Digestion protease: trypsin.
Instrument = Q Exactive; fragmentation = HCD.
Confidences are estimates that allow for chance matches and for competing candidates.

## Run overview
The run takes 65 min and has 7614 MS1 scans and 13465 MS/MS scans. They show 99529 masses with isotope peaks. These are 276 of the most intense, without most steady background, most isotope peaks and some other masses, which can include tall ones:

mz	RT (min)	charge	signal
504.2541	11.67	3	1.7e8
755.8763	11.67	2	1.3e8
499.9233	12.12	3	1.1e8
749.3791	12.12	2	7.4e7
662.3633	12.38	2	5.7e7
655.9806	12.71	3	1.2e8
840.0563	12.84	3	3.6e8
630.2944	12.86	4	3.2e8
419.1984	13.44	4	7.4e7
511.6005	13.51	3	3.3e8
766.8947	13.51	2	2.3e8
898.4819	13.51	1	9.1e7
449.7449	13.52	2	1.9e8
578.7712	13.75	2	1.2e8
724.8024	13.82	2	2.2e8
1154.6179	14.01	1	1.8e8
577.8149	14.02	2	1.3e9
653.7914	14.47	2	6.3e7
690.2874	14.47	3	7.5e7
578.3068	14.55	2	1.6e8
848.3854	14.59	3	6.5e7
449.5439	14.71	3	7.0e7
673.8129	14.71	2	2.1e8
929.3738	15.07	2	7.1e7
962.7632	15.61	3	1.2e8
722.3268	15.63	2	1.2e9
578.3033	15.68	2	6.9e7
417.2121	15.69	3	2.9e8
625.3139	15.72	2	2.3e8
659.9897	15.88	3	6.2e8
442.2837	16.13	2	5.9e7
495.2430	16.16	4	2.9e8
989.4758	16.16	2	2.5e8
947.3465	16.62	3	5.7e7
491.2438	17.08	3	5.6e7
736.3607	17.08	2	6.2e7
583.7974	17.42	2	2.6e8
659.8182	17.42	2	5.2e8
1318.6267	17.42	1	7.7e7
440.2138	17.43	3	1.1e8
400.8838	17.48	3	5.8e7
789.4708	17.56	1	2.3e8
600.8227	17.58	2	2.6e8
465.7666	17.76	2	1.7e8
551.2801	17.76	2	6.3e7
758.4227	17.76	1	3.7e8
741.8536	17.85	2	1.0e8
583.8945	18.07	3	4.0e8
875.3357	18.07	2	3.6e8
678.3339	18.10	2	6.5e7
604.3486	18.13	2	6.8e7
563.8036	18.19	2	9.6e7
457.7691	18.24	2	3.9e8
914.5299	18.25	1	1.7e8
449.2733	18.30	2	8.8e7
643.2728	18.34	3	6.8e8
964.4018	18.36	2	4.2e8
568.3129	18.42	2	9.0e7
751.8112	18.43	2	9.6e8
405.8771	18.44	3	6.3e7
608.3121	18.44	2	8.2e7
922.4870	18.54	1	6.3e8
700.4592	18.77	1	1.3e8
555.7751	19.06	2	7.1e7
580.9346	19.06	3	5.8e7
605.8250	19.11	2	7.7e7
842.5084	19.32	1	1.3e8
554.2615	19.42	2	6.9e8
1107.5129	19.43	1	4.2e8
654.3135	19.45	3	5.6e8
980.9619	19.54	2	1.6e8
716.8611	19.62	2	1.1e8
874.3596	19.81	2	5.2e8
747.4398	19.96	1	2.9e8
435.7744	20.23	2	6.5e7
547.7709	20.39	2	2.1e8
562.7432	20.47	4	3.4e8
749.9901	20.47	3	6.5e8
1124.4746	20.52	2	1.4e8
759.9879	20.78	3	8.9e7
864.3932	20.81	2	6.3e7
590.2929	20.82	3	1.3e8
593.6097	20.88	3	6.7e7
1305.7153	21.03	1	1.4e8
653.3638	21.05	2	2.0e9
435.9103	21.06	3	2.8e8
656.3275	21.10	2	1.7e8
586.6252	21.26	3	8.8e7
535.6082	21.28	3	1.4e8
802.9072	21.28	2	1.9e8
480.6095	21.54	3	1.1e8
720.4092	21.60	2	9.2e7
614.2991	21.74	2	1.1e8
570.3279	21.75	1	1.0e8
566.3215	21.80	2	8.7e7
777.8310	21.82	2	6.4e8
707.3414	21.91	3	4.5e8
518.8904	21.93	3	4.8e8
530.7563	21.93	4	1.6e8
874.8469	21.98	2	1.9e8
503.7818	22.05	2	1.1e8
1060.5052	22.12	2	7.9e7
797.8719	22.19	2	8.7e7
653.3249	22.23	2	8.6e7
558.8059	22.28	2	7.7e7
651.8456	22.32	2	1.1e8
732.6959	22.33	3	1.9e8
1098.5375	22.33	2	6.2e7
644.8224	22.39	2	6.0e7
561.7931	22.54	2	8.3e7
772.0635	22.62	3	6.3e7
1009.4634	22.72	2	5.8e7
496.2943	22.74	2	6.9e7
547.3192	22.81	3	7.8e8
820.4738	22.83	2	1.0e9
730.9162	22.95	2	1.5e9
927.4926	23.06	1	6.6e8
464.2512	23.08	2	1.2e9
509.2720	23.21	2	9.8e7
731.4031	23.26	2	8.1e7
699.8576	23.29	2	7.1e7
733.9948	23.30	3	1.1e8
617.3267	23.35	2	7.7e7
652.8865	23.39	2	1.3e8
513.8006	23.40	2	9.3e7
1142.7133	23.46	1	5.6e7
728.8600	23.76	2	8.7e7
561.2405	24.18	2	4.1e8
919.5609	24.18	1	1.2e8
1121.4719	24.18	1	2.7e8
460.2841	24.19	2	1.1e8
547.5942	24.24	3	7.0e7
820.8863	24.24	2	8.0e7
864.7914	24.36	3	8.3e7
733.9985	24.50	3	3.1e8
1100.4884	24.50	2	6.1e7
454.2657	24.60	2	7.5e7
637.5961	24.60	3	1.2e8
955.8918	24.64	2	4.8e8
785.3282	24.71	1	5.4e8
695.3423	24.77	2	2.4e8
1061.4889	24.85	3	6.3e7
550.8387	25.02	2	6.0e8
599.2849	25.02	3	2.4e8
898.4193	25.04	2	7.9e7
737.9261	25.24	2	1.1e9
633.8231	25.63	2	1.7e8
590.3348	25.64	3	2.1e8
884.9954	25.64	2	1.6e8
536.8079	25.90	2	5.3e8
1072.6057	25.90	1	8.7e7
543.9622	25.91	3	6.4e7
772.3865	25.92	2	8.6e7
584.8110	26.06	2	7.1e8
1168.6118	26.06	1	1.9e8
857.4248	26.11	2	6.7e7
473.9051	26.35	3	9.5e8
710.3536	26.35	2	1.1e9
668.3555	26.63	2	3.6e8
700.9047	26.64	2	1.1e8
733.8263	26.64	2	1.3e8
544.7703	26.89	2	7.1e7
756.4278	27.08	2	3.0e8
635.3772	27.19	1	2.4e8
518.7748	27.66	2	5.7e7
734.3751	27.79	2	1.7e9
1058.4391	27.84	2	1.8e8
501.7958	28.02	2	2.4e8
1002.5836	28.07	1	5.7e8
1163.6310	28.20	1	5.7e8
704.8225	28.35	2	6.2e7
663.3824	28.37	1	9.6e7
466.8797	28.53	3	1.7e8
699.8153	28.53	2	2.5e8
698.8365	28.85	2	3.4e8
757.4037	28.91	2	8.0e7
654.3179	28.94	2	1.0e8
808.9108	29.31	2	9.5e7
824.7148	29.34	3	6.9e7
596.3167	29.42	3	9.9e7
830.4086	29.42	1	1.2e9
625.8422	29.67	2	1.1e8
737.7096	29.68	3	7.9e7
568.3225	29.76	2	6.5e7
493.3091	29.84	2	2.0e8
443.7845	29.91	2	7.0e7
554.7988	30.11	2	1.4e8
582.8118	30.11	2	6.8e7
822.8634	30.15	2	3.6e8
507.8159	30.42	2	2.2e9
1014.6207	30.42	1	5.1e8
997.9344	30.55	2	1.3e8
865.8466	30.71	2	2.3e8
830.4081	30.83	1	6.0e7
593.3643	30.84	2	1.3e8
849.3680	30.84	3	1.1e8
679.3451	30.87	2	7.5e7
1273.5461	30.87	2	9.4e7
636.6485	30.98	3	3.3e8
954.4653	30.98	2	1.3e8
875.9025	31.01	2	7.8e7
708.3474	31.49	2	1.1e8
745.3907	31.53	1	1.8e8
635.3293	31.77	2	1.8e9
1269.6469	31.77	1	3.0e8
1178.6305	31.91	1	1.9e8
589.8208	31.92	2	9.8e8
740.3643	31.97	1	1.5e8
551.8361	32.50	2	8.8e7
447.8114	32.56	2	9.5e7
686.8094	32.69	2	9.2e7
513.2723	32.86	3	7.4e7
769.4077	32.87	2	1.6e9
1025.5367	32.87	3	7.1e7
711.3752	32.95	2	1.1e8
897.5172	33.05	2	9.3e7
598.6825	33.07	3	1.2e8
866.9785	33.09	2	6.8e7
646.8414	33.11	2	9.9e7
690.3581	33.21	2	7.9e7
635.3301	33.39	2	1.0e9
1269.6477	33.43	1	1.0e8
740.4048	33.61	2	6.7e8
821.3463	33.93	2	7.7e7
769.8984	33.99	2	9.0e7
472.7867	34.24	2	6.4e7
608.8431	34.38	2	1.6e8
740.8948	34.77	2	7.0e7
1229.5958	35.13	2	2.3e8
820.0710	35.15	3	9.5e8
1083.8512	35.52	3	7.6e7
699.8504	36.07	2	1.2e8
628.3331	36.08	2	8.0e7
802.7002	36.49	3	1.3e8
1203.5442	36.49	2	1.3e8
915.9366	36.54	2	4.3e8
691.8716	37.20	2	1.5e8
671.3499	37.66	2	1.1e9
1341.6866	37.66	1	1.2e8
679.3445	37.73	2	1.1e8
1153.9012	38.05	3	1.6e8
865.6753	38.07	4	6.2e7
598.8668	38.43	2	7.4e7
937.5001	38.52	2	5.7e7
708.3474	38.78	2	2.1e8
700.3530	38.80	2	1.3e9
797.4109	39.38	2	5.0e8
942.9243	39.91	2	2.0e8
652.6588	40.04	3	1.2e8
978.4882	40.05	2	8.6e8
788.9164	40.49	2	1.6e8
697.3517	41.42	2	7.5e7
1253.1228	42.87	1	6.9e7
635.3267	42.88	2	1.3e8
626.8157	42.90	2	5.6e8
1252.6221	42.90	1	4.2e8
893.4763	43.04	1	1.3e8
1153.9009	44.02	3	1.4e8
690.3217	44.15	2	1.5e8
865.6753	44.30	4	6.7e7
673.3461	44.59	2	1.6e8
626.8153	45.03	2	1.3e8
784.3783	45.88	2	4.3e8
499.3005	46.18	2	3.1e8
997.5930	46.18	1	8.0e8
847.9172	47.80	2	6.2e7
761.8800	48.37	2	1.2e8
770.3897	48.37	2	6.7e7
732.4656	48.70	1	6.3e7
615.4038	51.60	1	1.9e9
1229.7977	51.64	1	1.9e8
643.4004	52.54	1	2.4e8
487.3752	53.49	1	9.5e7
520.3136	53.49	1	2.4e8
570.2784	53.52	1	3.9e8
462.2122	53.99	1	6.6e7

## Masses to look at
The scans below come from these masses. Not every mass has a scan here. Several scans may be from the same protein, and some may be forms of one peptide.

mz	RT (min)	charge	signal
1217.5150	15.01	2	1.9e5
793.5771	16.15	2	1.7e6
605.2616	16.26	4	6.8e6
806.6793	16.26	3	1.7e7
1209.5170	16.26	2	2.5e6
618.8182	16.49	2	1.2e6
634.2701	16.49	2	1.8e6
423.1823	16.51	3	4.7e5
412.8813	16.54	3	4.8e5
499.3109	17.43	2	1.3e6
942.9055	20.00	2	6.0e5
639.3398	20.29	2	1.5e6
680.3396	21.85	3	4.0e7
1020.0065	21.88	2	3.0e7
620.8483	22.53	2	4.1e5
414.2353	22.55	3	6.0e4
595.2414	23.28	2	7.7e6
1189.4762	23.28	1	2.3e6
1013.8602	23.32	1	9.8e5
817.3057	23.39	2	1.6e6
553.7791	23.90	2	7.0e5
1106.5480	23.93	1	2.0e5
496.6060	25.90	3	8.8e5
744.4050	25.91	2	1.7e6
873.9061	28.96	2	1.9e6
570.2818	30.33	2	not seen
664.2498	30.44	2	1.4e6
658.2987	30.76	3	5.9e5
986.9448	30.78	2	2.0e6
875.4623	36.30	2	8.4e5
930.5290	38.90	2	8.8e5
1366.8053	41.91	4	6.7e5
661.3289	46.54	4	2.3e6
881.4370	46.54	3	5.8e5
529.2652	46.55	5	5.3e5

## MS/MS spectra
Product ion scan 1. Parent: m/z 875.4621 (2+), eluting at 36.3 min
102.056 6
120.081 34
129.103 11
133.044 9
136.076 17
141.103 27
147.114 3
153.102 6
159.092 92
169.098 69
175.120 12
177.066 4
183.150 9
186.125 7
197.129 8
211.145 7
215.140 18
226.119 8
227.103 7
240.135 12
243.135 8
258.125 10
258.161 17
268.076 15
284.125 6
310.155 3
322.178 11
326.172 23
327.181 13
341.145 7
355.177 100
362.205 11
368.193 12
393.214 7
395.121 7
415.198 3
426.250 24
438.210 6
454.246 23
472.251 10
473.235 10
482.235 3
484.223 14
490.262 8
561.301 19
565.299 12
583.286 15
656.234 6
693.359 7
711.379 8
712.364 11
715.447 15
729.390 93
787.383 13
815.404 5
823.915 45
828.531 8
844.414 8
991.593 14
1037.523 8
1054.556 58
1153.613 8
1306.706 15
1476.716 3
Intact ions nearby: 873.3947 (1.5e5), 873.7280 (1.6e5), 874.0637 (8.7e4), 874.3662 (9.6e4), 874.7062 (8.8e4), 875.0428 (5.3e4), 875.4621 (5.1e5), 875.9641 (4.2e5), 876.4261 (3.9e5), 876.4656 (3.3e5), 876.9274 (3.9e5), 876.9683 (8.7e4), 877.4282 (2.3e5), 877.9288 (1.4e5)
Assignment: EIPAWVPLDPAAQNTK
Match confidence: confident
Identified fragments:
147.114	y1
362.205	y3
490.262	y4
561.301	y5
729.390	y7
844.414	y8
1054.556	y10
1153.613	y11
243.135	b2
129.103	y1-H2O
472.251	y4-H2O
473.235	y4-NH3
711.379	y7-H2O
712.364	y7-NH3
1037.523	y10-NH3
322.178	b3-H2O
393.214	b4-H2O
102.056	a1
215.140	a2
240.135	internal PAA
284.125	internal DPA
326.172	internal PLD
355.177	internal PAW
368.193	internal PAAQ
415.198	internal AQNT
454.246	internal PAWV
482.235	internal PAAQN
565.299	internal PLDPAA
583.286	internal PAAQNT
159.092	immonium W

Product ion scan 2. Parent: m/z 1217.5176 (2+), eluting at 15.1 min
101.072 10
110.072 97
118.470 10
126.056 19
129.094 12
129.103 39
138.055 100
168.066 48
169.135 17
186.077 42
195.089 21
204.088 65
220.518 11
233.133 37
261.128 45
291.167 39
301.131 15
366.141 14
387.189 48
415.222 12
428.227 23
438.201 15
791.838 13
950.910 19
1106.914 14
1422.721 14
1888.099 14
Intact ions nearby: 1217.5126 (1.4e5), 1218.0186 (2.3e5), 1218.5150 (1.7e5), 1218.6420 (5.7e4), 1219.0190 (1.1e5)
Assignment: M(+15.99)LADSPPQDHSC(+57.02)C(+57.02)SGALYHGSK
Match confidence: tentative
Identified fragments:
291.167	y3
428.227	y4
950.910	y17++
261.128	b2
129.103	y1-H2O
233.133	a2
387.189	internal LADS
438.201	internal PPQD
101.072	immonium Q
110.072	immonium H

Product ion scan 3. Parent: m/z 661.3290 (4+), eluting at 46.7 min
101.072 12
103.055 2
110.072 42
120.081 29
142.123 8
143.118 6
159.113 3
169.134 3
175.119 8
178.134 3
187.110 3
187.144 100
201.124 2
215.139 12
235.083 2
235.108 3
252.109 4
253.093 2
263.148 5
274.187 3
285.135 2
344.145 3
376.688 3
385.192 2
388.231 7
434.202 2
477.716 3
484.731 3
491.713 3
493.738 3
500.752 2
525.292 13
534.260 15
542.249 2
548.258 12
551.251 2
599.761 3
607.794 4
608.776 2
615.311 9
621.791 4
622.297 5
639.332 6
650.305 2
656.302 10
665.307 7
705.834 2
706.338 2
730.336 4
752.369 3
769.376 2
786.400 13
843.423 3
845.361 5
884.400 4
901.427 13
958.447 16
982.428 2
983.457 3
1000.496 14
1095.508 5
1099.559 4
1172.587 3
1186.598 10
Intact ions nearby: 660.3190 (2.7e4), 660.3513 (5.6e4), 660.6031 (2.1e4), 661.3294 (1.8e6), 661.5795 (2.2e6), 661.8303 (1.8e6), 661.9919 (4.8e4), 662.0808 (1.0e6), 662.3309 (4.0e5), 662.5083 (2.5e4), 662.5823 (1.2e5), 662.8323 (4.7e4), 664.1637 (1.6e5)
Assignment: TILDDLRTEDHFSVVDFNHNVR
Match confidence: confident
Identified fragments:
175.119	y1
274.187	y2
388.231	y3
525.292	y4
263.148	y4++
639.332	y5
786.400	y6
901.427	y7
1000.496	y8
500.752	y8++
1099.559	y9
1186.598	y10
607.794	y20++++
215.139	b2
1172.587	b10
752.369	b19+++
769.376	y6-NH3
385.192	y6-NH3++
884.400	y7-NH3
187.144	a2
159.113	internal SV-CO
187.110	internal SV
235.108	internal FS
252.109	internal NH
253.093	internal DH
285.135	internal HF
344.145	internal LDD
110.072	immonium H
120.081	immonium F

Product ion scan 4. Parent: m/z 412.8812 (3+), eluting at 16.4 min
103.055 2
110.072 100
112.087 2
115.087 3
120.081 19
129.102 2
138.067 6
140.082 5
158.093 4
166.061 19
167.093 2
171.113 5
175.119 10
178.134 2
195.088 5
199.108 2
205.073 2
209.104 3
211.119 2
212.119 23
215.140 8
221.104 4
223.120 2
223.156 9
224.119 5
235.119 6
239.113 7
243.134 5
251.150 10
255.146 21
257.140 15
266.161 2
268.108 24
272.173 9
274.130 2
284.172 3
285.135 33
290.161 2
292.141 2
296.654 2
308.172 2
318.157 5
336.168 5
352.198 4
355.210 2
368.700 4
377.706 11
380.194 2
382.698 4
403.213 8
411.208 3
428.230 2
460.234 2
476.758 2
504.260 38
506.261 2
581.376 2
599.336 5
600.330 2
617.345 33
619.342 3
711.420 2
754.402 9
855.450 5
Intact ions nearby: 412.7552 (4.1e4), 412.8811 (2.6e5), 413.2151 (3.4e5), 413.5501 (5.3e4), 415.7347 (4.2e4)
Assignment: FHPTHLTMPR
Match confidence: confident
Identified fragments:
175.119	y1
272.173	y2
403.213	y3
504.260	y4
617.345	y5
754.402	y6
377.706	y6++
855.450	y7
428.230	y7++
476.758	y8++
285.135	b2
158.093	y1-NH3
255.146	y2-NH3
599.336	y5-H2O
368.700	y6-H2O++
257.140	a2
171.113	internal PT-CO
199.108	internal PT
211.119	internal TH-CO
215.140	internal LT
221.104	internal TH-H2O
223.156	internal HL-CO
235.119	internal HP
239.113	internal TH
251.150	internal HL
318.157	internal HPT-H2O
336.168	internal HPT
352.198	internal THL
110.072	immonium H
112.087	immonium R-NH3
120.081	immonium F

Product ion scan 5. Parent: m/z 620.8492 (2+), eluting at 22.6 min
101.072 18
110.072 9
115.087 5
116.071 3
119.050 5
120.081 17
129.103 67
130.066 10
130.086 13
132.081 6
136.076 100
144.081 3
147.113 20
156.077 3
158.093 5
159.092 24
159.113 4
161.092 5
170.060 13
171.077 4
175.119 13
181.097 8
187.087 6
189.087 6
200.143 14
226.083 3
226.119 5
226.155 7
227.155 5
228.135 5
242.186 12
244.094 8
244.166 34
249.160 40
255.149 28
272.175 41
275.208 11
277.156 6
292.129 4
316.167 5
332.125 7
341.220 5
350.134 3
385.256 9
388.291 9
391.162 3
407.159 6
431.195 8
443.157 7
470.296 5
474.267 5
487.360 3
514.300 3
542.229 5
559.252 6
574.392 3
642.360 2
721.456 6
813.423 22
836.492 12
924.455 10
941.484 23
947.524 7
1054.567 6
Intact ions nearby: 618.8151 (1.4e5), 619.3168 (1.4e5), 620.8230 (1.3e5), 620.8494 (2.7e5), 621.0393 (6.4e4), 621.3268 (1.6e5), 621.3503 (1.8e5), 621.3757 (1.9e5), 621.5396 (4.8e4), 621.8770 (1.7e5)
Assignment: LYQDFSVLKK
Match confidence: confident
Identified fragments:
147.113	y1
275.208	y2
388.291	y3
487.360	y4
574.392	y5
721.456	y6
836.492	y7
277.156	b2
129.103	y1-H2O
130.086	y1-NH3
947.524	y8-NH3
474.267	y8-NH3++
249.160	a2
332.125	internal DFS-H2O
350.134	internal DFS
391.162	internal QDF
407.159	internal YQD
101.072	immonium Q
120.081	immonium F
136.076	immonium Y

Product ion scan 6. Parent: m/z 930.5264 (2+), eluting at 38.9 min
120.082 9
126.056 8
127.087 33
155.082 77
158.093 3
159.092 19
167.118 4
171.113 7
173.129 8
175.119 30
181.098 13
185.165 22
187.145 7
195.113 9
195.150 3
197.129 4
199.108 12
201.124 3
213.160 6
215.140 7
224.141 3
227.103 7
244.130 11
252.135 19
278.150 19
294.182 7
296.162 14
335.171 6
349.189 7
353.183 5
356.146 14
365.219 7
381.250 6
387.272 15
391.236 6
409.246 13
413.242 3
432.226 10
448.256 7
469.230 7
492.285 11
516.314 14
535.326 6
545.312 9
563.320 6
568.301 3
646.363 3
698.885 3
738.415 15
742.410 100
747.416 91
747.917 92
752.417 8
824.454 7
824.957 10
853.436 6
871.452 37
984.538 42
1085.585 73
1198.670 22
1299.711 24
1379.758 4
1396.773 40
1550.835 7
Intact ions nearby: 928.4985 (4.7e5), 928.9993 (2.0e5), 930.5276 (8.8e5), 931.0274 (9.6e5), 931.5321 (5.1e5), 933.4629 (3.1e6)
Assignment: VIPGPPTLTLEPEELVR
Match confidence: confident
Identified fragments:
175.119	y1
387.272	y3
516.314	y4
742.410	y6
871.452	y7
984.538	y8
1085.585	y9
1198.670	y10
1299.711	y11
1396.773	y12
698.885	y12++
747.416	y13++
1550.835	y14
824.454	y15++
213.160	b2
158.093	y1-NH3
853.436	y7-H2O
738.415	y13-H2O++
195.150	b2-H2O
185.165	a2
127.087	internal PG-CO
155.082	internal PG
167.118	internal PP-CO
171.113	internal PT-CO
181.098	internal PT-H2O
187.145	internal TL-CO
195.113	internal PP
197.129	internal TL-H2O
199.108	internal PT
215.140	internal TL
227.103	internal EP
252.135	internal PGP
278.150	internal PPT-H2O
296.162	internal PPT
349.189	internal PGPP
353.183	internal GPPT
356.146	internal EPE
365.219	internal IPGP
409.246	internal PPTL
413.242	internal PTLT
469.230	internal LEPE
563.320	internal PGPPTL
568.301	internal PEELV
747.917	y13++ M+1
824.957	y15++ M+1

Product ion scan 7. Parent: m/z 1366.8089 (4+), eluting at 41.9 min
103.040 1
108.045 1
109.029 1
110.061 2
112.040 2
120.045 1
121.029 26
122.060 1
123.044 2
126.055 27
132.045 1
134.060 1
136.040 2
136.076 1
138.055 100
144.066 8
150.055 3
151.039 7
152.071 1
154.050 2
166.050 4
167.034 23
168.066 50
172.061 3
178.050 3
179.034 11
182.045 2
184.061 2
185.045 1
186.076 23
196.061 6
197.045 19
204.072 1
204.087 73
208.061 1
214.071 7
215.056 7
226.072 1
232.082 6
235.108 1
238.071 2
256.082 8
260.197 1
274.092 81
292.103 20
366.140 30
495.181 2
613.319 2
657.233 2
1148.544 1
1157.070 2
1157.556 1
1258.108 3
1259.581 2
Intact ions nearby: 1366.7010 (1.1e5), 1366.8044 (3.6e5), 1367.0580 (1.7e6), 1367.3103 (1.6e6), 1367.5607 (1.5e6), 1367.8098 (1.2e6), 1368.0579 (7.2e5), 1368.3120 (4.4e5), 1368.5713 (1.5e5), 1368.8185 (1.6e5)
Assignment: unknown

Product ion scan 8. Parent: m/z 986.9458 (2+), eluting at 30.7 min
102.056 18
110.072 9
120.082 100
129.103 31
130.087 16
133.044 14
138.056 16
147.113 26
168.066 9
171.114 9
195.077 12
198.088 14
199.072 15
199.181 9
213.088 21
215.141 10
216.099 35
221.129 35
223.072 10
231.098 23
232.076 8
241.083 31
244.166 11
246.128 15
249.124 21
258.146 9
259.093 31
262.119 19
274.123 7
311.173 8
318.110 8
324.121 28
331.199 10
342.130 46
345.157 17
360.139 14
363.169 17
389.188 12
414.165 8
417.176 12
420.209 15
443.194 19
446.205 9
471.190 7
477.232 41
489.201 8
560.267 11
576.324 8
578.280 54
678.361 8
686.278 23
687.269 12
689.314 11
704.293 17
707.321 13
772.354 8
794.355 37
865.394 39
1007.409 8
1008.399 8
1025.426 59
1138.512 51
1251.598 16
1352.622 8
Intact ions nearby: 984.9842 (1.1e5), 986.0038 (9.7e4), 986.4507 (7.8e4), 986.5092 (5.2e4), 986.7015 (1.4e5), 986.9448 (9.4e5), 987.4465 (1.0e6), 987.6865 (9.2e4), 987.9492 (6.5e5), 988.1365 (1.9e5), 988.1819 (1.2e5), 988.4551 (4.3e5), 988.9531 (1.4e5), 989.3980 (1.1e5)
Assignment: EETFNTLLC(+57.02)ASETGGSEK
Match confidence: confident
Identified fragments:
147.113	y1
420.209	y4
477.232	y5
578.280	y6
707.321	y7
794.355	y8
865.394	y9
1025.426	y10
1138.512	y11
1251.598	y12
259.093	b2
360.139	b3
129.103	y1-H2O
130.087	y1-NH3
258.146	y2-H2O
560.267	y6-H2O
689.314	y7-H2O
1007.409	y10-H2O
1008.399	y10-NH3
241.083	b2-H2O
342.130	b3-H2O
489.201	b4-H2O
704.293	b6-H2O
102.056	a1
231.098	a2
198.088	internal NT-H2O
215.141	internal TL
216.099	internal NT
221.129	internal TF-CO
232.076	internal C(+57.02)A
246.128	internal LC(+57.02)-CO
249.124	internal TF
262.119	internal FN
274.123	internal LC(+57.02)
345.157	internal TFN-H2O
363.169	internal TFN
120.082	immonium F
133.044	immonium C(cam)

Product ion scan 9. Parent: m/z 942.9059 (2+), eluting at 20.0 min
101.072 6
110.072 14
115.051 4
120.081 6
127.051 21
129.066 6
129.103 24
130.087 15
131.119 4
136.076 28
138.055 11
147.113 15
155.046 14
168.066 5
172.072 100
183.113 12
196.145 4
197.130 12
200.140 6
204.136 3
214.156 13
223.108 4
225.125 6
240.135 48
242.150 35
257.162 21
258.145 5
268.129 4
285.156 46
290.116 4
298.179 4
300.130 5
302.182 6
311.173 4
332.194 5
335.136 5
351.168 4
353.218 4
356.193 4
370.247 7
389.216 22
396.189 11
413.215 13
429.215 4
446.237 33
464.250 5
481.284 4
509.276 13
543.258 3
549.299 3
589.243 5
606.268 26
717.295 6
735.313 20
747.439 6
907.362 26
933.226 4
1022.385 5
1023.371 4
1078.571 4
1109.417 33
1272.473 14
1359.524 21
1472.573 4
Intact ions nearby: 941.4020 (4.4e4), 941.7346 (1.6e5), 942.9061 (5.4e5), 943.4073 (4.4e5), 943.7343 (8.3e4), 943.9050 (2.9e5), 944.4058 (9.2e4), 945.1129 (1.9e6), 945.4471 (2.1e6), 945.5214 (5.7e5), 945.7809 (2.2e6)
Assignment: GNIQLSYSDGDEC(+57.02)GGGQK
Match confidence: confident
Identified fragments:
147.113	y1
332.194	y3
389.216	y4
446.237	y5
606.268	y6
735.313	y7
907.362	y9
1022.385	y10
1109.417	y11
1272.473	y12
1359.524	y13
172.072	b2
285.156	b3
413.215	b4
129.103	y1-H2O
130.087	y1-NH3
258.145	y2-NH3
429.215	y5-NH3
589.243	y6-NH3
717.295	y7-H2O
155.046	b2-NH3
268.129	b3-NH3
396.189	b4-NH3
509.276	b5-NH3
257.162	a3
115.051	internal GG
214.156	internal IQ-CO
242.150	internal IQ
300.130	internal GGGQ
356.193	internal NIQ
101.072	immonium Q
136.076	immonium Y

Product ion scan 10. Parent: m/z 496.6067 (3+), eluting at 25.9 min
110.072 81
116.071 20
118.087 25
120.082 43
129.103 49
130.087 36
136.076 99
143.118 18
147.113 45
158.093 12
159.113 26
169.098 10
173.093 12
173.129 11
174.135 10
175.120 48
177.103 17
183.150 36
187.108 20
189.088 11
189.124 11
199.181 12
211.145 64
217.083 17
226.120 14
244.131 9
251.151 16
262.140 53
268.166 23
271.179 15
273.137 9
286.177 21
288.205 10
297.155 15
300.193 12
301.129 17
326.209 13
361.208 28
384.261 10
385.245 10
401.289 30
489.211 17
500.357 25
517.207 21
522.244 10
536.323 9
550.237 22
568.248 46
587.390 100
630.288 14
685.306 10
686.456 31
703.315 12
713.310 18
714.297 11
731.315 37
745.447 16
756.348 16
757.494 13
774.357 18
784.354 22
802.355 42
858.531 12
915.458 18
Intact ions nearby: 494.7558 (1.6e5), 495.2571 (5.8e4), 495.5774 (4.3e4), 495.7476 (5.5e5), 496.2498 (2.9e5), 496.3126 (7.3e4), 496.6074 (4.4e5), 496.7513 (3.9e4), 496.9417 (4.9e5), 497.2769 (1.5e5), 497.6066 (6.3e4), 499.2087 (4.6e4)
Assignment: ISEYHLTALVVDK
Match confidence: confident
Identified fragments:
147.113	y1
262.140	y2
361.208	y3
745.447	y7
858.531	y8
630.288	b5
915.458	b8
129.103	y1-H2O
130.087	y1-NH3
244.131	y2-H2O
173.129	a2
268.166	internal LTA-H2O
286.177	internal LTA
385.245	internal TALV
517.207	internal SEYH
110.072	immonium H
136.076	immonium Y

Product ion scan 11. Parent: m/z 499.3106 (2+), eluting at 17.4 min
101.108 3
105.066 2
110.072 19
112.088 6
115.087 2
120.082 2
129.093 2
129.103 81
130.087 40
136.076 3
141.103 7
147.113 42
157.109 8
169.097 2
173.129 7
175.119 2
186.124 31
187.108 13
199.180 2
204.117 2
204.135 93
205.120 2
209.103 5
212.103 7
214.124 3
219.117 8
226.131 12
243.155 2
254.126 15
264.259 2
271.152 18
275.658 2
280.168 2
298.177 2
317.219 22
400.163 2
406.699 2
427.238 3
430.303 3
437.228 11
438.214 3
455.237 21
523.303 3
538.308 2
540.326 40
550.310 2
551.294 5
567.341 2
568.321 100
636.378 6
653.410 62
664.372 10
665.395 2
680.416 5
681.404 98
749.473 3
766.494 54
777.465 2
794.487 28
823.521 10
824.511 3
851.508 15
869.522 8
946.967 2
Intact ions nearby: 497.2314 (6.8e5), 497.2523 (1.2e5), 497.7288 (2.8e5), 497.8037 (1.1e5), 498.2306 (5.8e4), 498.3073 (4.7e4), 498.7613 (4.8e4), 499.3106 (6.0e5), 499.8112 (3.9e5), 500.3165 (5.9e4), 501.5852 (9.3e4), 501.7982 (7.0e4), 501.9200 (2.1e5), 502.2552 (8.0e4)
Assignment: RNPSLLLGK
Match confidence: confident
Identified fragments:
147.113	y1
204.135	y2
317.219	y3
430.303	y4
271.152	b2
455.237	b4
568.321	b5
681.404	b6
794.487	b7
851.508	b8
129.103	y1-H2O
130.087	y1-NH3
186.124	y2-H2O
187.108	y2-NH3
254.126	b2-NH3
437.228	b4-H2O
438.214	b4-NH3
219.117	b4-H2O++
550.310	b5-H2O
551.294	b5-NH3
275.658	b5-H2O++
664.372	b6-NH3
777.465	b7-NH3
243.155	a2
427.238	a4
540.326	a5
653.410	a6
766.494	a7
823.521	a8
212.103	internal NP
280.168	internal PSL-H2O
298.177	internal PSL
101.108	immonium K
112.088	immonium R-NH3

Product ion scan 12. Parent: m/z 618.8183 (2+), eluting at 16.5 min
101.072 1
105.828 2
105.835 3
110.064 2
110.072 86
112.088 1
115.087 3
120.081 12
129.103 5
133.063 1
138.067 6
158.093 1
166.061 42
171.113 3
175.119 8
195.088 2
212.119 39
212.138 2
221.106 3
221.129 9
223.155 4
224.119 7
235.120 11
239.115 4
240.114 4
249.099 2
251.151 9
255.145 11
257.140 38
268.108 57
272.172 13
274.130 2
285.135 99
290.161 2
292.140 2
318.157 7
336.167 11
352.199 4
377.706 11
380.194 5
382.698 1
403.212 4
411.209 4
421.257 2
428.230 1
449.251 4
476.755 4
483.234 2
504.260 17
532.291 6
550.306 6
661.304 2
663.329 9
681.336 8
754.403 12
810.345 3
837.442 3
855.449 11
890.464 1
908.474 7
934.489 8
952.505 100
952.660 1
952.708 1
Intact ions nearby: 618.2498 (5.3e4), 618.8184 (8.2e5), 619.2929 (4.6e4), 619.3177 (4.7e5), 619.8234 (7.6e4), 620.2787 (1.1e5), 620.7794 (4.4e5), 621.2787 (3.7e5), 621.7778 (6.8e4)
The same neutral mass as scan 4, at another charge and at about the same time. Shared peaks include scan 4's y2, y3, y4, y6, y6++, y7, y7++ and y8++.
Assignment: FHPTHLTMPR
Match confidence: confident
Identified fragments:
175.119	y1
272.172	y2
403.212	y3
504.260	y4
754.403	y6
377.706	y6++
855.449	y7
428.230	y7++
952.505	y8
476.755	y8++
285.135	b2
483.234	b4
158.093	y1-NH3
255.145	y2-NH3
837.442	y7-H2O
934.489	y8-H2O
257.140	a2
223.155	internal HL-CO
235.120	internal HP
239.115	internal TH
251.151	internal HL
318.157	internal HPT-H2O
336.167	internal HPT
352.199	internal THL
449.251	internal PTHL
681.336	internal PTHLTM
110.072	immonium H
112.088	immonium R-NH3
120.081	immonium F

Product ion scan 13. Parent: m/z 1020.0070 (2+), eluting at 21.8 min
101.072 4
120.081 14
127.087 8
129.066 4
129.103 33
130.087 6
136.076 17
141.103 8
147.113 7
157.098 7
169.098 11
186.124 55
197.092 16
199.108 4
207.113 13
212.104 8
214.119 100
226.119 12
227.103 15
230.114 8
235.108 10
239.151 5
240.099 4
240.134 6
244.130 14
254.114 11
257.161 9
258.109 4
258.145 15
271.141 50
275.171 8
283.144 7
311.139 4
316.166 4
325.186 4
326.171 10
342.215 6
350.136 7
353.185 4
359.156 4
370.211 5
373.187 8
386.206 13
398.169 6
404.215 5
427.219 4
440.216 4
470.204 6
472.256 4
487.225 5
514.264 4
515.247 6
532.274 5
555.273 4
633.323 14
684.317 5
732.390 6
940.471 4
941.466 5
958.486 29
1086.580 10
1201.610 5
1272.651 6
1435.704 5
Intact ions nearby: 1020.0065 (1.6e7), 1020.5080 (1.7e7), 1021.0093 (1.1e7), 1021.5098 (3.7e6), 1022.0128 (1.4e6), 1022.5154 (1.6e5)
Assignment: NVGVSFYADKPEVTQEQK
Match confidence: confident
Identified fragments:
147.113	y1
275.171	y2
404.215	y3
532.274	y4
633.323	y5
732.390	y6
958.486	y8
1086.580	y9
1201.610	y10
1272.651	y11
1435.704	y12
214.119	b2
271.141	b3
370.211	b4
129.103	y1-H2O
130.087	y1-NH3
257.161	y2-H2O
258.145	y2-NH3
386.206	y3-H2O
514.264	y4-H2O
515.247	y4-NH3
940.471	y8-H2O
941.466	y8-NH3
197.092	b2-NH3
254.114	b3-NH3
353.185	b4-NH3
440.216	b5-NH3
186.124	a2
342.215	a4
157.098	internal VG
199.108	internal PE-CO
207.113	internal SF-CO
212.104	internal TQ-H2O
227.103	internal PE
230.114	internal TQ
235.108	internal SF
240.099	internal QE-H2O
244.130	internal DK
258.109	internal QE
283.144	internal FY-CO
311.139	internal FY
326.171	internal PEV
350.136	internal YAD
359.156	internal TQE
398.169	internal SFY
427.219	internal PEVT
684.317	internal PEVTQE
101.072	immonium Q
120.081	immonium F
136.076	immonium Y

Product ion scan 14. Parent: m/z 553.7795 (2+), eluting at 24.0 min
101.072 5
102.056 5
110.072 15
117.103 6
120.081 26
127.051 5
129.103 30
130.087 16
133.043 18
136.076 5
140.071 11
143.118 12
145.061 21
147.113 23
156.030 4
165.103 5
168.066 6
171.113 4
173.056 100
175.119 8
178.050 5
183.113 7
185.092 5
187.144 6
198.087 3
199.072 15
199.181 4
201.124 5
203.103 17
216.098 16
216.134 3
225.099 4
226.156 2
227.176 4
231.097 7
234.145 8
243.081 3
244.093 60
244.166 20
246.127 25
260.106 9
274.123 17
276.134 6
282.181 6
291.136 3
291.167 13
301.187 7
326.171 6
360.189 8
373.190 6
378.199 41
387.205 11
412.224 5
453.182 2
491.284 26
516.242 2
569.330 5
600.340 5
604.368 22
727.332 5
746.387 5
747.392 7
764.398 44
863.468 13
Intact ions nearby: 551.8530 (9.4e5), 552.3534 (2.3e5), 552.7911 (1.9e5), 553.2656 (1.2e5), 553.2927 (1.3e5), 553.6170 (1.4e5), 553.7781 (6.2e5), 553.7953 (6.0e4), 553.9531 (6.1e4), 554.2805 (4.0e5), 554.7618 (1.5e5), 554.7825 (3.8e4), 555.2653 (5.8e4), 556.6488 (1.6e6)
Assignment: DGAVC(+57.02)LLSGSK
Match confidence: confident
Identified fragments:
147.113	y1
234.145	y2
291.167	y3
378.199	y4
491.284	y5
604.368	y6
764.398	y7
863.468	y8
173.056	b2
244.093	b3
129.103	y1-H2O
130.087	y1-NH3
216.134	y2-H2O
360.189	y4-H2O
746.387	y7-H2O
145.061	a2
216.098	a3
143.118	internal AV-CO
171.113	internal AV
183.113	internal LS-H2O
199.181	internal LL-CO
201.124	internal LS
227.176	internal LL
246.127	internal C(+57.02)L-CO
260.106	internal VC(+57.02)
274.123	internal C(+57.02)L
373.190	internal VC(+57.02)L
387.205	internal C(+57.02)LL
133.043	immonium C(cam)

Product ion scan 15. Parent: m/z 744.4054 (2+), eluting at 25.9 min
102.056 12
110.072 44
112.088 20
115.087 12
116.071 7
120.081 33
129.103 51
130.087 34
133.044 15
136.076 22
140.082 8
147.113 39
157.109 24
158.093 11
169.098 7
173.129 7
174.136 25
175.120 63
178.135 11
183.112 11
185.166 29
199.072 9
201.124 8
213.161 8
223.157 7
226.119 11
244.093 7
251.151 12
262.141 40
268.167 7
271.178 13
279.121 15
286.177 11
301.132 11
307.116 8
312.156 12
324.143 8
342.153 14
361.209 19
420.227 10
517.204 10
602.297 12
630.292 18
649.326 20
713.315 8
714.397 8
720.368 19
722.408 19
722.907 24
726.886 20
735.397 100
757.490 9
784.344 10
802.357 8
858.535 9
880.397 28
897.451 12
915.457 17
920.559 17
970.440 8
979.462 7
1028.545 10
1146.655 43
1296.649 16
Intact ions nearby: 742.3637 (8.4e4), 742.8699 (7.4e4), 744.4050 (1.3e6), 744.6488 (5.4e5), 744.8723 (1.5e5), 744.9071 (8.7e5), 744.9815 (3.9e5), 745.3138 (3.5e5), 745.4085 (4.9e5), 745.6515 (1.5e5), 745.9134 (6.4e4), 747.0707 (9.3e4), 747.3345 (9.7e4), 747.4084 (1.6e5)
Same neutral mass as scan 10, in a different charge state and at about the same time. Recurring here: scan 10's b5, b8, y1, y2, y3 and y8.
Assignment: ISEYHLTALVVDK
Match confidence: confident
Identified fragments:
147.113	y1
262.141	y2
361.209	y3
858.535	y8
201.124	b2
630.292	b5
915.457	b8
1028.545	b9
129.103	y1-H2O
130.087	y1-NH3
183.112	b2-H2O
312.156	b3-H2O
897.451	b8-H2O
173.129	a2
602.297	a5
268.167	internal LTA-H2O
286.177	internal LTA
517.204	internal SEYH
102.056	immonium E
110.072	immonium H
136.076	immonium Y

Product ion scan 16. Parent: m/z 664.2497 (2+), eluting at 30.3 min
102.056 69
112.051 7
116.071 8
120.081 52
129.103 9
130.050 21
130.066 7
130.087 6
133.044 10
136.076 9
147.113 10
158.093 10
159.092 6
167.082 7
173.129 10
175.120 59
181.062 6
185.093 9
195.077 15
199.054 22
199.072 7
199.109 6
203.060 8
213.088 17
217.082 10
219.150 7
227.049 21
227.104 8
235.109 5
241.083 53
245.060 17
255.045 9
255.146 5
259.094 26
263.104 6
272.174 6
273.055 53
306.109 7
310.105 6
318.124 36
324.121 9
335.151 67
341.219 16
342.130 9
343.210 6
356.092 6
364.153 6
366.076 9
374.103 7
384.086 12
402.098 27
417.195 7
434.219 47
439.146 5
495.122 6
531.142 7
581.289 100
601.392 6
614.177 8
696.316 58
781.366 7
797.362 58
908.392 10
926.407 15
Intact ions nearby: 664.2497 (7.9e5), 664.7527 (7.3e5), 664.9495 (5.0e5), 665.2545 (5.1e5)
Assignment: C(+39.99)EEETDFVC(+57.02)R
Match confidence: leaning
Identified fragments:
175.120	y1
335.151	y2
434.219	y3
581.289	y4
696.316	y5
797.362	y6
926.407	y7
273.055	b2
402.098	b3
531.142	b4
158.093	y1-NH3
318.124	y2-NH3
417.195	y3-NH3
908.392	y7-H2O
255.045	b2-H2O
384.086	b3-H2O
614.177	b5-H2O
245.060	a2
374.103	a3
199.072	internal TD-H2O
217.082	internal TD
235.109	internal DF-CO
241.083	internal EE-H2O
259.094	internal EE
263.104	internal DF
364.153	internal TDF
102.056	immonium E
120.081	immonium F
133.044	immonium C(cam)

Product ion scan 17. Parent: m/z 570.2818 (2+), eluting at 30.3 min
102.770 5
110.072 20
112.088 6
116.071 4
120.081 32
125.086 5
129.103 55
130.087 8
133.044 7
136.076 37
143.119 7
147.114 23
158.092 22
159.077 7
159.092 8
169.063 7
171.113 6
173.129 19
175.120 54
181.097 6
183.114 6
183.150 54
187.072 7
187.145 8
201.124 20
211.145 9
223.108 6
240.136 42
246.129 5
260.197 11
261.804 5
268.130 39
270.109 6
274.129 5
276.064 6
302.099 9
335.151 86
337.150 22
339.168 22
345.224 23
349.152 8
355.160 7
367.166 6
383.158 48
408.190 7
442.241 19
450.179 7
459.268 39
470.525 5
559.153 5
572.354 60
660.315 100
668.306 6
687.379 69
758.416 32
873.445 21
Assignment: (-17.03)-QGTPLPIDC(+57.02)R
Match confidence: confident
Identified fragments:
175.120	y1
335.151	y2
450.179	y3
660.315	y5
169.063	b2
270.109	b3
367.166	b4
158.092	y1-NH3
349.152	b4-H2O
339.168	a4
112.088	immonium R-NH3
133.044	immonium C(cam)

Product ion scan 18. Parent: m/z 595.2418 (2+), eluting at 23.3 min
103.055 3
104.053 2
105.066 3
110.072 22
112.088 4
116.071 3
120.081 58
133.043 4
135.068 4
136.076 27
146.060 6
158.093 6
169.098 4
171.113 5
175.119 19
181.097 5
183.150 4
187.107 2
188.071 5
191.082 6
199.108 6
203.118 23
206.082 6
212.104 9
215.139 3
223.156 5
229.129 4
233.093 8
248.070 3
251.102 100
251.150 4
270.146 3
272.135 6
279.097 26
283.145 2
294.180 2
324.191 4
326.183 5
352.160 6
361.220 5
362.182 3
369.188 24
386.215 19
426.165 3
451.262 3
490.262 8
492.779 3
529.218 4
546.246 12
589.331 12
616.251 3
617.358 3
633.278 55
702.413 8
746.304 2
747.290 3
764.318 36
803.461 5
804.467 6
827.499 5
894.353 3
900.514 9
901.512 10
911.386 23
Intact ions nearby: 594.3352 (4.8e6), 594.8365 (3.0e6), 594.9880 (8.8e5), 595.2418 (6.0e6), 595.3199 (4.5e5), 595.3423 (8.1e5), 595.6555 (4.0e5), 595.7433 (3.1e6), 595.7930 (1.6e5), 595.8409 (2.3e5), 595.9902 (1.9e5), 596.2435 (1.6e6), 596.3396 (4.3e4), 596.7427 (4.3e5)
Assignment: DYFMSC(+57.02)PNR
Match confidence: confident
Identified fragments:
175.119	y1
386.215	y3
546.246	y4
633.278	y5
764.318	y6
911.386	y7
279.097	b2
426.165	b3
158.093	y1-NH3
272.135	y2-NH3
369.188	y3-NH3
529.218	y4-NH3
616.251	y5-NH3
746.304	y6-H2O
747.290	y6-NH3
894.353	y7-NH3
251.102	a2
212.104	internal PN
248.070	internal SC(+57.02)
104.053	immonium M
112.088	immonium R-NH3
120.081	immonium F
133.043	immonium C(cam)
136.076	immonium Y

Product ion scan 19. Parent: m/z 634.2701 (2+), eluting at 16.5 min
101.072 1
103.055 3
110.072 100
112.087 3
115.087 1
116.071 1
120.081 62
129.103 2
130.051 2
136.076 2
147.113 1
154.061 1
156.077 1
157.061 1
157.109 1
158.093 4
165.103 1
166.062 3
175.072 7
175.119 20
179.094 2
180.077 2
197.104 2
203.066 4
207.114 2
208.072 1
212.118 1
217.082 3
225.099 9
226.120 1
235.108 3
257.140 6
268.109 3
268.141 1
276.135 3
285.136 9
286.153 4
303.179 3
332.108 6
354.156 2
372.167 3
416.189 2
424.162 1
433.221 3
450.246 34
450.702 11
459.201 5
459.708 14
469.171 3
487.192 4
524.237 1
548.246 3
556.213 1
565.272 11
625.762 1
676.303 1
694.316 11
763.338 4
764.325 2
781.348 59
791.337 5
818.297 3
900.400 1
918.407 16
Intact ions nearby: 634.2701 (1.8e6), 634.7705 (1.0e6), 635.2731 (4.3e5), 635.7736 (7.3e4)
Assignment: DSFHSEDFQR
Match confidence: confident
Identified fragments:
175.119	y1
303.179	y2
450.246	y3
565.272	y4
694.316	y5
781.348	y6
918.407	y7
459.708	y7++
203.066	b2
487.192	b4
818.297	b7
157.109	y1-H2O
158.093	y1-NH3
286.153	y2-NH3
433.221	y3-NH3
548.246	y4-NH3
676.303	y5-H2O
763.338	y6-H2O
764.325	y6-NH3
900.400	y7-H2O
450.702	y7-H2O++
524.237	y8-H2O++
556.213	b5-H2O
175.072	a2
459.201	a4
625.762	p-NH3++
197.104	internal HS-CO
207.114	internal SF-CO
217.082	internal SE
225.099	internal HS
235.108	internal SF
257.140	internal FH-CO
276.135	internal FQ
285.136	internal FH
332.108	internal SED
354.156	internal SFH-H2O
372.167	internal SFH
469.171	internal HSED
101.072	immonium Q
110.072	immonium H
112.087	immonium R-NH3
120.081	immonium F

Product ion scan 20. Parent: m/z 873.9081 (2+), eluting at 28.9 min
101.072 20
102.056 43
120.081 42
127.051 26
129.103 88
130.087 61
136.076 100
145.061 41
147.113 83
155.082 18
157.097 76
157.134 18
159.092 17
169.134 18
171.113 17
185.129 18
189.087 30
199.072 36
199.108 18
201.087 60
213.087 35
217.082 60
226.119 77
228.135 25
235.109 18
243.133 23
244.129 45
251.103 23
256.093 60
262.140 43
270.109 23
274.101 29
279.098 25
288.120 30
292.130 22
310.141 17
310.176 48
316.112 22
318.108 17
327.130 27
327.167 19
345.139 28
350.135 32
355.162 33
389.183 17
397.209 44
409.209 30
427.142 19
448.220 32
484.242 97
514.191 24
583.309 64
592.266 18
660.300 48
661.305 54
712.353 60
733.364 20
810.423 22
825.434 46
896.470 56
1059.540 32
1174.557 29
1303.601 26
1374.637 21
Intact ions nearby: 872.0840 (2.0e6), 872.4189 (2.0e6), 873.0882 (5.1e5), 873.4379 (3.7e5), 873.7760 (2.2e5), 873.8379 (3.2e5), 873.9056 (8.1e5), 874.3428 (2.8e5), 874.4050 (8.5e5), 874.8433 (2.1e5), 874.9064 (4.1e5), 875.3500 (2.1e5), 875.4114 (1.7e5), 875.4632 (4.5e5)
Assignment: VGSEAEDYALEVSSYK
Match confidence: confident
Identified fragments:
147.113	y1
310.176	y2
397.209	y3
484.242	y4
583.309	y5
712.353	y6
825.434	y7
896.470	y8
1059.540	y9
1174.557	y10
1303.601	y11
1374.637	y12
157.097	b2
244.129	b3
130.087	y1-NH3
226.119	b3-H2O
355.162	b4-H2O
129.103	a2
127.051	internal GS-H2O
145.061	internal GS
157.134	internal AL-CO
185.129	internal AL
189.087	internal SE-CO
199.072	internal SE-H2O
201.087	internal EA
217.082	internal SE
235.109	internal YA
243.133	internal LE
251.103	internal SY
270.109	internal SEA-H2O
279.098	internal DY
288.120	internal SEA
316.112	internal AED
345.139	internal GSEA
350.135	internal DYA
102.056	immonium E
136.076	immonium Y

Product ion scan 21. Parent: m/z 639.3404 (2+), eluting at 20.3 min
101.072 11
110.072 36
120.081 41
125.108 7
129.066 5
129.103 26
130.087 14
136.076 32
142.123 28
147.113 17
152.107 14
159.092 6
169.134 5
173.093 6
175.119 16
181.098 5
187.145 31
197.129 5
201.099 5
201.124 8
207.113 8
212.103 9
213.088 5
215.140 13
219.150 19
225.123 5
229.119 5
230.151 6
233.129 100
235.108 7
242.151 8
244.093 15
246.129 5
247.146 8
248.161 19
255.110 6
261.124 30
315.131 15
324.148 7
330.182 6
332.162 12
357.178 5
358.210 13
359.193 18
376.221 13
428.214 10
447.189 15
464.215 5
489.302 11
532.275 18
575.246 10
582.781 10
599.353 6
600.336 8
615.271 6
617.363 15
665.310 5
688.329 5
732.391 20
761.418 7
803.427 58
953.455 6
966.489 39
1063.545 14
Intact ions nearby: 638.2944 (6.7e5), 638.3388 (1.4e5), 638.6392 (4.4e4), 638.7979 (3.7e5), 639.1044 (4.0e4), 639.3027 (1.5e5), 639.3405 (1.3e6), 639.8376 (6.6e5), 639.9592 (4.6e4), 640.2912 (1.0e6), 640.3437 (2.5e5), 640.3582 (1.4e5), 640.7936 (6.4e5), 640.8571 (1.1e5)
Assignment: LTPYADQLQTK
Match confidence: confident
Identified fragments:
147.113	y1
248.161	y2
376.221	y3
489.302	y4
617.363	y5
732.391	y6
803.427	y7
966.489	y8
1063.545	y9
532.275	y9++
215.140	b2
129.103	y1-H2O
130.087	y1-NH3
230.151	y2-H2O
358.210	y3-H2O
359.193	y3-NH3
599.353	y5-H2O
600.336	y5-NH3
197.129	b2-H2O
187.145	a2
315.131	internal ADQ
332.162	internal PYA
357.178	internal DQL
428.214	internal ADQL
447.189	internal PYAD
575.246	internal PYADQ
688.329	internal PYADQL
101.072	immonium Q
136.076	immonium Y

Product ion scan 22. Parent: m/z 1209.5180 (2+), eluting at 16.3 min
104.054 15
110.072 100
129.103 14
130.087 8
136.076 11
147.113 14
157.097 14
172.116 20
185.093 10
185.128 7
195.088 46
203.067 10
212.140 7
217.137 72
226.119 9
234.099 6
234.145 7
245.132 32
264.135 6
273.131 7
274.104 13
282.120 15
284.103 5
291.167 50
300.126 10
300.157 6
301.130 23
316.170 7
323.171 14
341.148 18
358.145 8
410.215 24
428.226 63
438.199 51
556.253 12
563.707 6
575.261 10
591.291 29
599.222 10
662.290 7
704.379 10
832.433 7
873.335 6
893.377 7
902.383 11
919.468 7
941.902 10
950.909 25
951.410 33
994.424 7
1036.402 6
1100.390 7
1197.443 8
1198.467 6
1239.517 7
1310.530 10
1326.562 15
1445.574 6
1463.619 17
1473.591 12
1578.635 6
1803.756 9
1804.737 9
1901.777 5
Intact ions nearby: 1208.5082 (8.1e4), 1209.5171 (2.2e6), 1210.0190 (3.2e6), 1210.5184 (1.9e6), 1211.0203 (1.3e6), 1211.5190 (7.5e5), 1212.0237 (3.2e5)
Assignment: MLADSPPQDHSC(+57.02)C(+57.02)SGALYHGSK
Match confidence: confident
Identified fragments:
147.113	y1
234.145	y2
291.167	y3
428.226	y4
591.291	y5
704.379	y6
832.433	y8
919.468	y9
1239.517	y11
1326.562	y12
1463.619	y13
1578.635	y14
1803.756	y16
902.383	y16++
950.909	y17++
994.424	y18++
245.132	b2
316.170	b3
129.103	y1-H2O
130.087	y1-NH3
410.215	y4-H2O
893.377	y16-H2O++
941.902	y17-H2O++
217.137	a2
157.097	internal SP-CO
185.093	internal SP
185.128	internal LA
195.088	internal HG
203.067	internal DS
226.119	internal PQ
274.104	internal ADS
282.120	internal HGS
300.157	internal LAD
301.130	internal YH
323.171	internal PPQ
341.148	internal PQD
438.199	internal PPQD
575.261	internal PPQDH
662.290	internal PPQDHS
104.054	immonium M
110.072	immonium H
136.076	immonium Y
951.410	y17++ M+1

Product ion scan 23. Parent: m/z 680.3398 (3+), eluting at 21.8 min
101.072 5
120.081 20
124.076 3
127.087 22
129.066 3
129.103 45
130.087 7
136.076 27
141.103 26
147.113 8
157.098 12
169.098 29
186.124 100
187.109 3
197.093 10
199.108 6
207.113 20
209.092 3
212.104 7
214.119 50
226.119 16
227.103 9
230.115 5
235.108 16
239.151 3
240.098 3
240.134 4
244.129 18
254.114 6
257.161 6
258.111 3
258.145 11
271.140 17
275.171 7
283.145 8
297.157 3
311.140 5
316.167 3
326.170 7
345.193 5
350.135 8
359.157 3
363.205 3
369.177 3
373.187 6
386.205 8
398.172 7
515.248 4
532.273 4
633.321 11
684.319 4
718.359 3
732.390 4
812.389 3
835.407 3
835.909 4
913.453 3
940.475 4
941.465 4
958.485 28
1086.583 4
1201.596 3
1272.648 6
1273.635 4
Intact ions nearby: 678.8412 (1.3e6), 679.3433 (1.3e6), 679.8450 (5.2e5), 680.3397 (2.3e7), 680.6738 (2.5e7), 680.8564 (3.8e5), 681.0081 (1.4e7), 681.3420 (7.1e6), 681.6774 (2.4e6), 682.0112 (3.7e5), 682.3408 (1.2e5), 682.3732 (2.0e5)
The same neutral mass as scan 13, at another charge and at about the same time. The peaks in common include that scan's y1, y2, y4, y5, y6, y8, y9 and y11.
Assignment: NVGVSFYADKPEVTQEQK
Match confidence: confident
Identified fragments:
147.113	y1
275.171	y2
532.273	y4
633.321	y5
732.390	y6
958.485	y8
1086.583	y9
1272.648	y11
718.359	y12++
835.407	y14++
913.453	y16++
214.119	b2
271.140	b3
129.103	y1-H2O
130.087	y1-NH3
257.161	y2-H2O
258.145	y2-NH3
386.205	y3-H2O
515.248	y4-NH3
940.475	y8-H2O
941.465	y8-NH3
197.093	b2-NH3
254.114	b3-NH3
186.124	a2
157.098	internal VG
169.098	internal VS-H2O
187.109	internal VS
199.108	internal PE-CO
207.113	internal SF-CO
209.092	internal PE-H2O
212.104	internal TQ-H2O
227.103	internal PE
230.115	internal TQ
235.108	internal SF
240.098	internal QE-H2O
244.129	internal DK
258.111	internal QE
283.145	internal FY-CO
311.140	internal FY
326.170	internal PEV
350.135	internal YAD
359.157	internal TQE
398.172	internal SFY
684.319	internal PEVTQE
101.072	immonium Q
120.081	immonium F
136.076	immonium Y
835.909	y14++ M+1

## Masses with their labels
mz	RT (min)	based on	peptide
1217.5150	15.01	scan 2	M(+15.99)LADSPPQDHSC(+57.02)C(+57.02)SGALYHGSK (uncertain)
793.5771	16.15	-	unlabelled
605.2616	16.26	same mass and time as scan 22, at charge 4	MLADSPPQDHSC(+57.02)C(+57.02)SGALYHGSK
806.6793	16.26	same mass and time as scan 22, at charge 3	MLADSPPQDHSC(+57.02)C(+57.02)SGALYHGSK
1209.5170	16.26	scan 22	MLADSPPQDHSC(+57.02)C(+57.02)SGALYHGSK
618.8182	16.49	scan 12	FHPTHLTMPR
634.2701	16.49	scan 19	DSFHSEDFQR
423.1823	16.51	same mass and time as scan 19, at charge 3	DSFHSEDFQR
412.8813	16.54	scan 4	FHPTHLTMPR
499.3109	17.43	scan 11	RNPSLLLGK
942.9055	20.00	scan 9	GNIQLSYSDGDEC(+57.02)GGGQK
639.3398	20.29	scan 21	LTPYADQLQTK
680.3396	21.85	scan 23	NVGVSFYADKPEVTQEQK
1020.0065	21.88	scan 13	NVGVSFYADKPEVTQEQK
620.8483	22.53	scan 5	LYQDFSVLKK
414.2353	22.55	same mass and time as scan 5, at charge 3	LYQDFSVLKK
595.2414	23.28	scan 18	DYFMSC(+57.02)PNR
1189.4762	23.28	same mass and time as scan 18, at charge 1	DYFMSC(+57.02)PNR
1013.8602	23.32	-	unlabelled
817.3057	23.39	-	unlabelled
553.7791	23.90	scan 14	DGAVC(+57.02)LLSGSK
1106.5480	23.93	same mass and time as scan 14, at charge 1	DGAVC(+57.02)LLSGSK
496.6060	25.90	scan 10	ISEYHLTALVVDK
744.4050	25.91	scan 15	ISEYHLTALVVDK
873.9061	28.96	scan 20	VGSEAEDYALEVSSYK
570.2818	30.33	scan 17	(-17.03)-QGTPLPIDC(+57.02)R
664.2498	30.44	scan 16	C(+39.99)EEETDFVC(+57.02)R (uncertain)
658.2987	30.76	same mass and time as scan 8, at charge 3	EETFNTLLC(+57.02)ASETGGSEK
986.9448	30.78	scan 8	EETFNTLLC(+57.02)ASETGGSEK
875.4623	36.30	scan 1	EIPAWVPLDPAAQNTK
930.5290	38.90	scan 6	VIPGPPTLTLEPEELVR
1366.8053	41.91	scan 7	unlabelled
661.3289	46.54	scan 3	TILDDLRTEDHFSVVDFNHNVR
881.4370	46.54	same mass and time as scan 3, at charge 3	TILDDLRTEDHFSVVDFNHNVR
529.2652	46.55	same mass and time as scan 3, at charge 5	TILDDLRTEDHFSVVDFNHNVR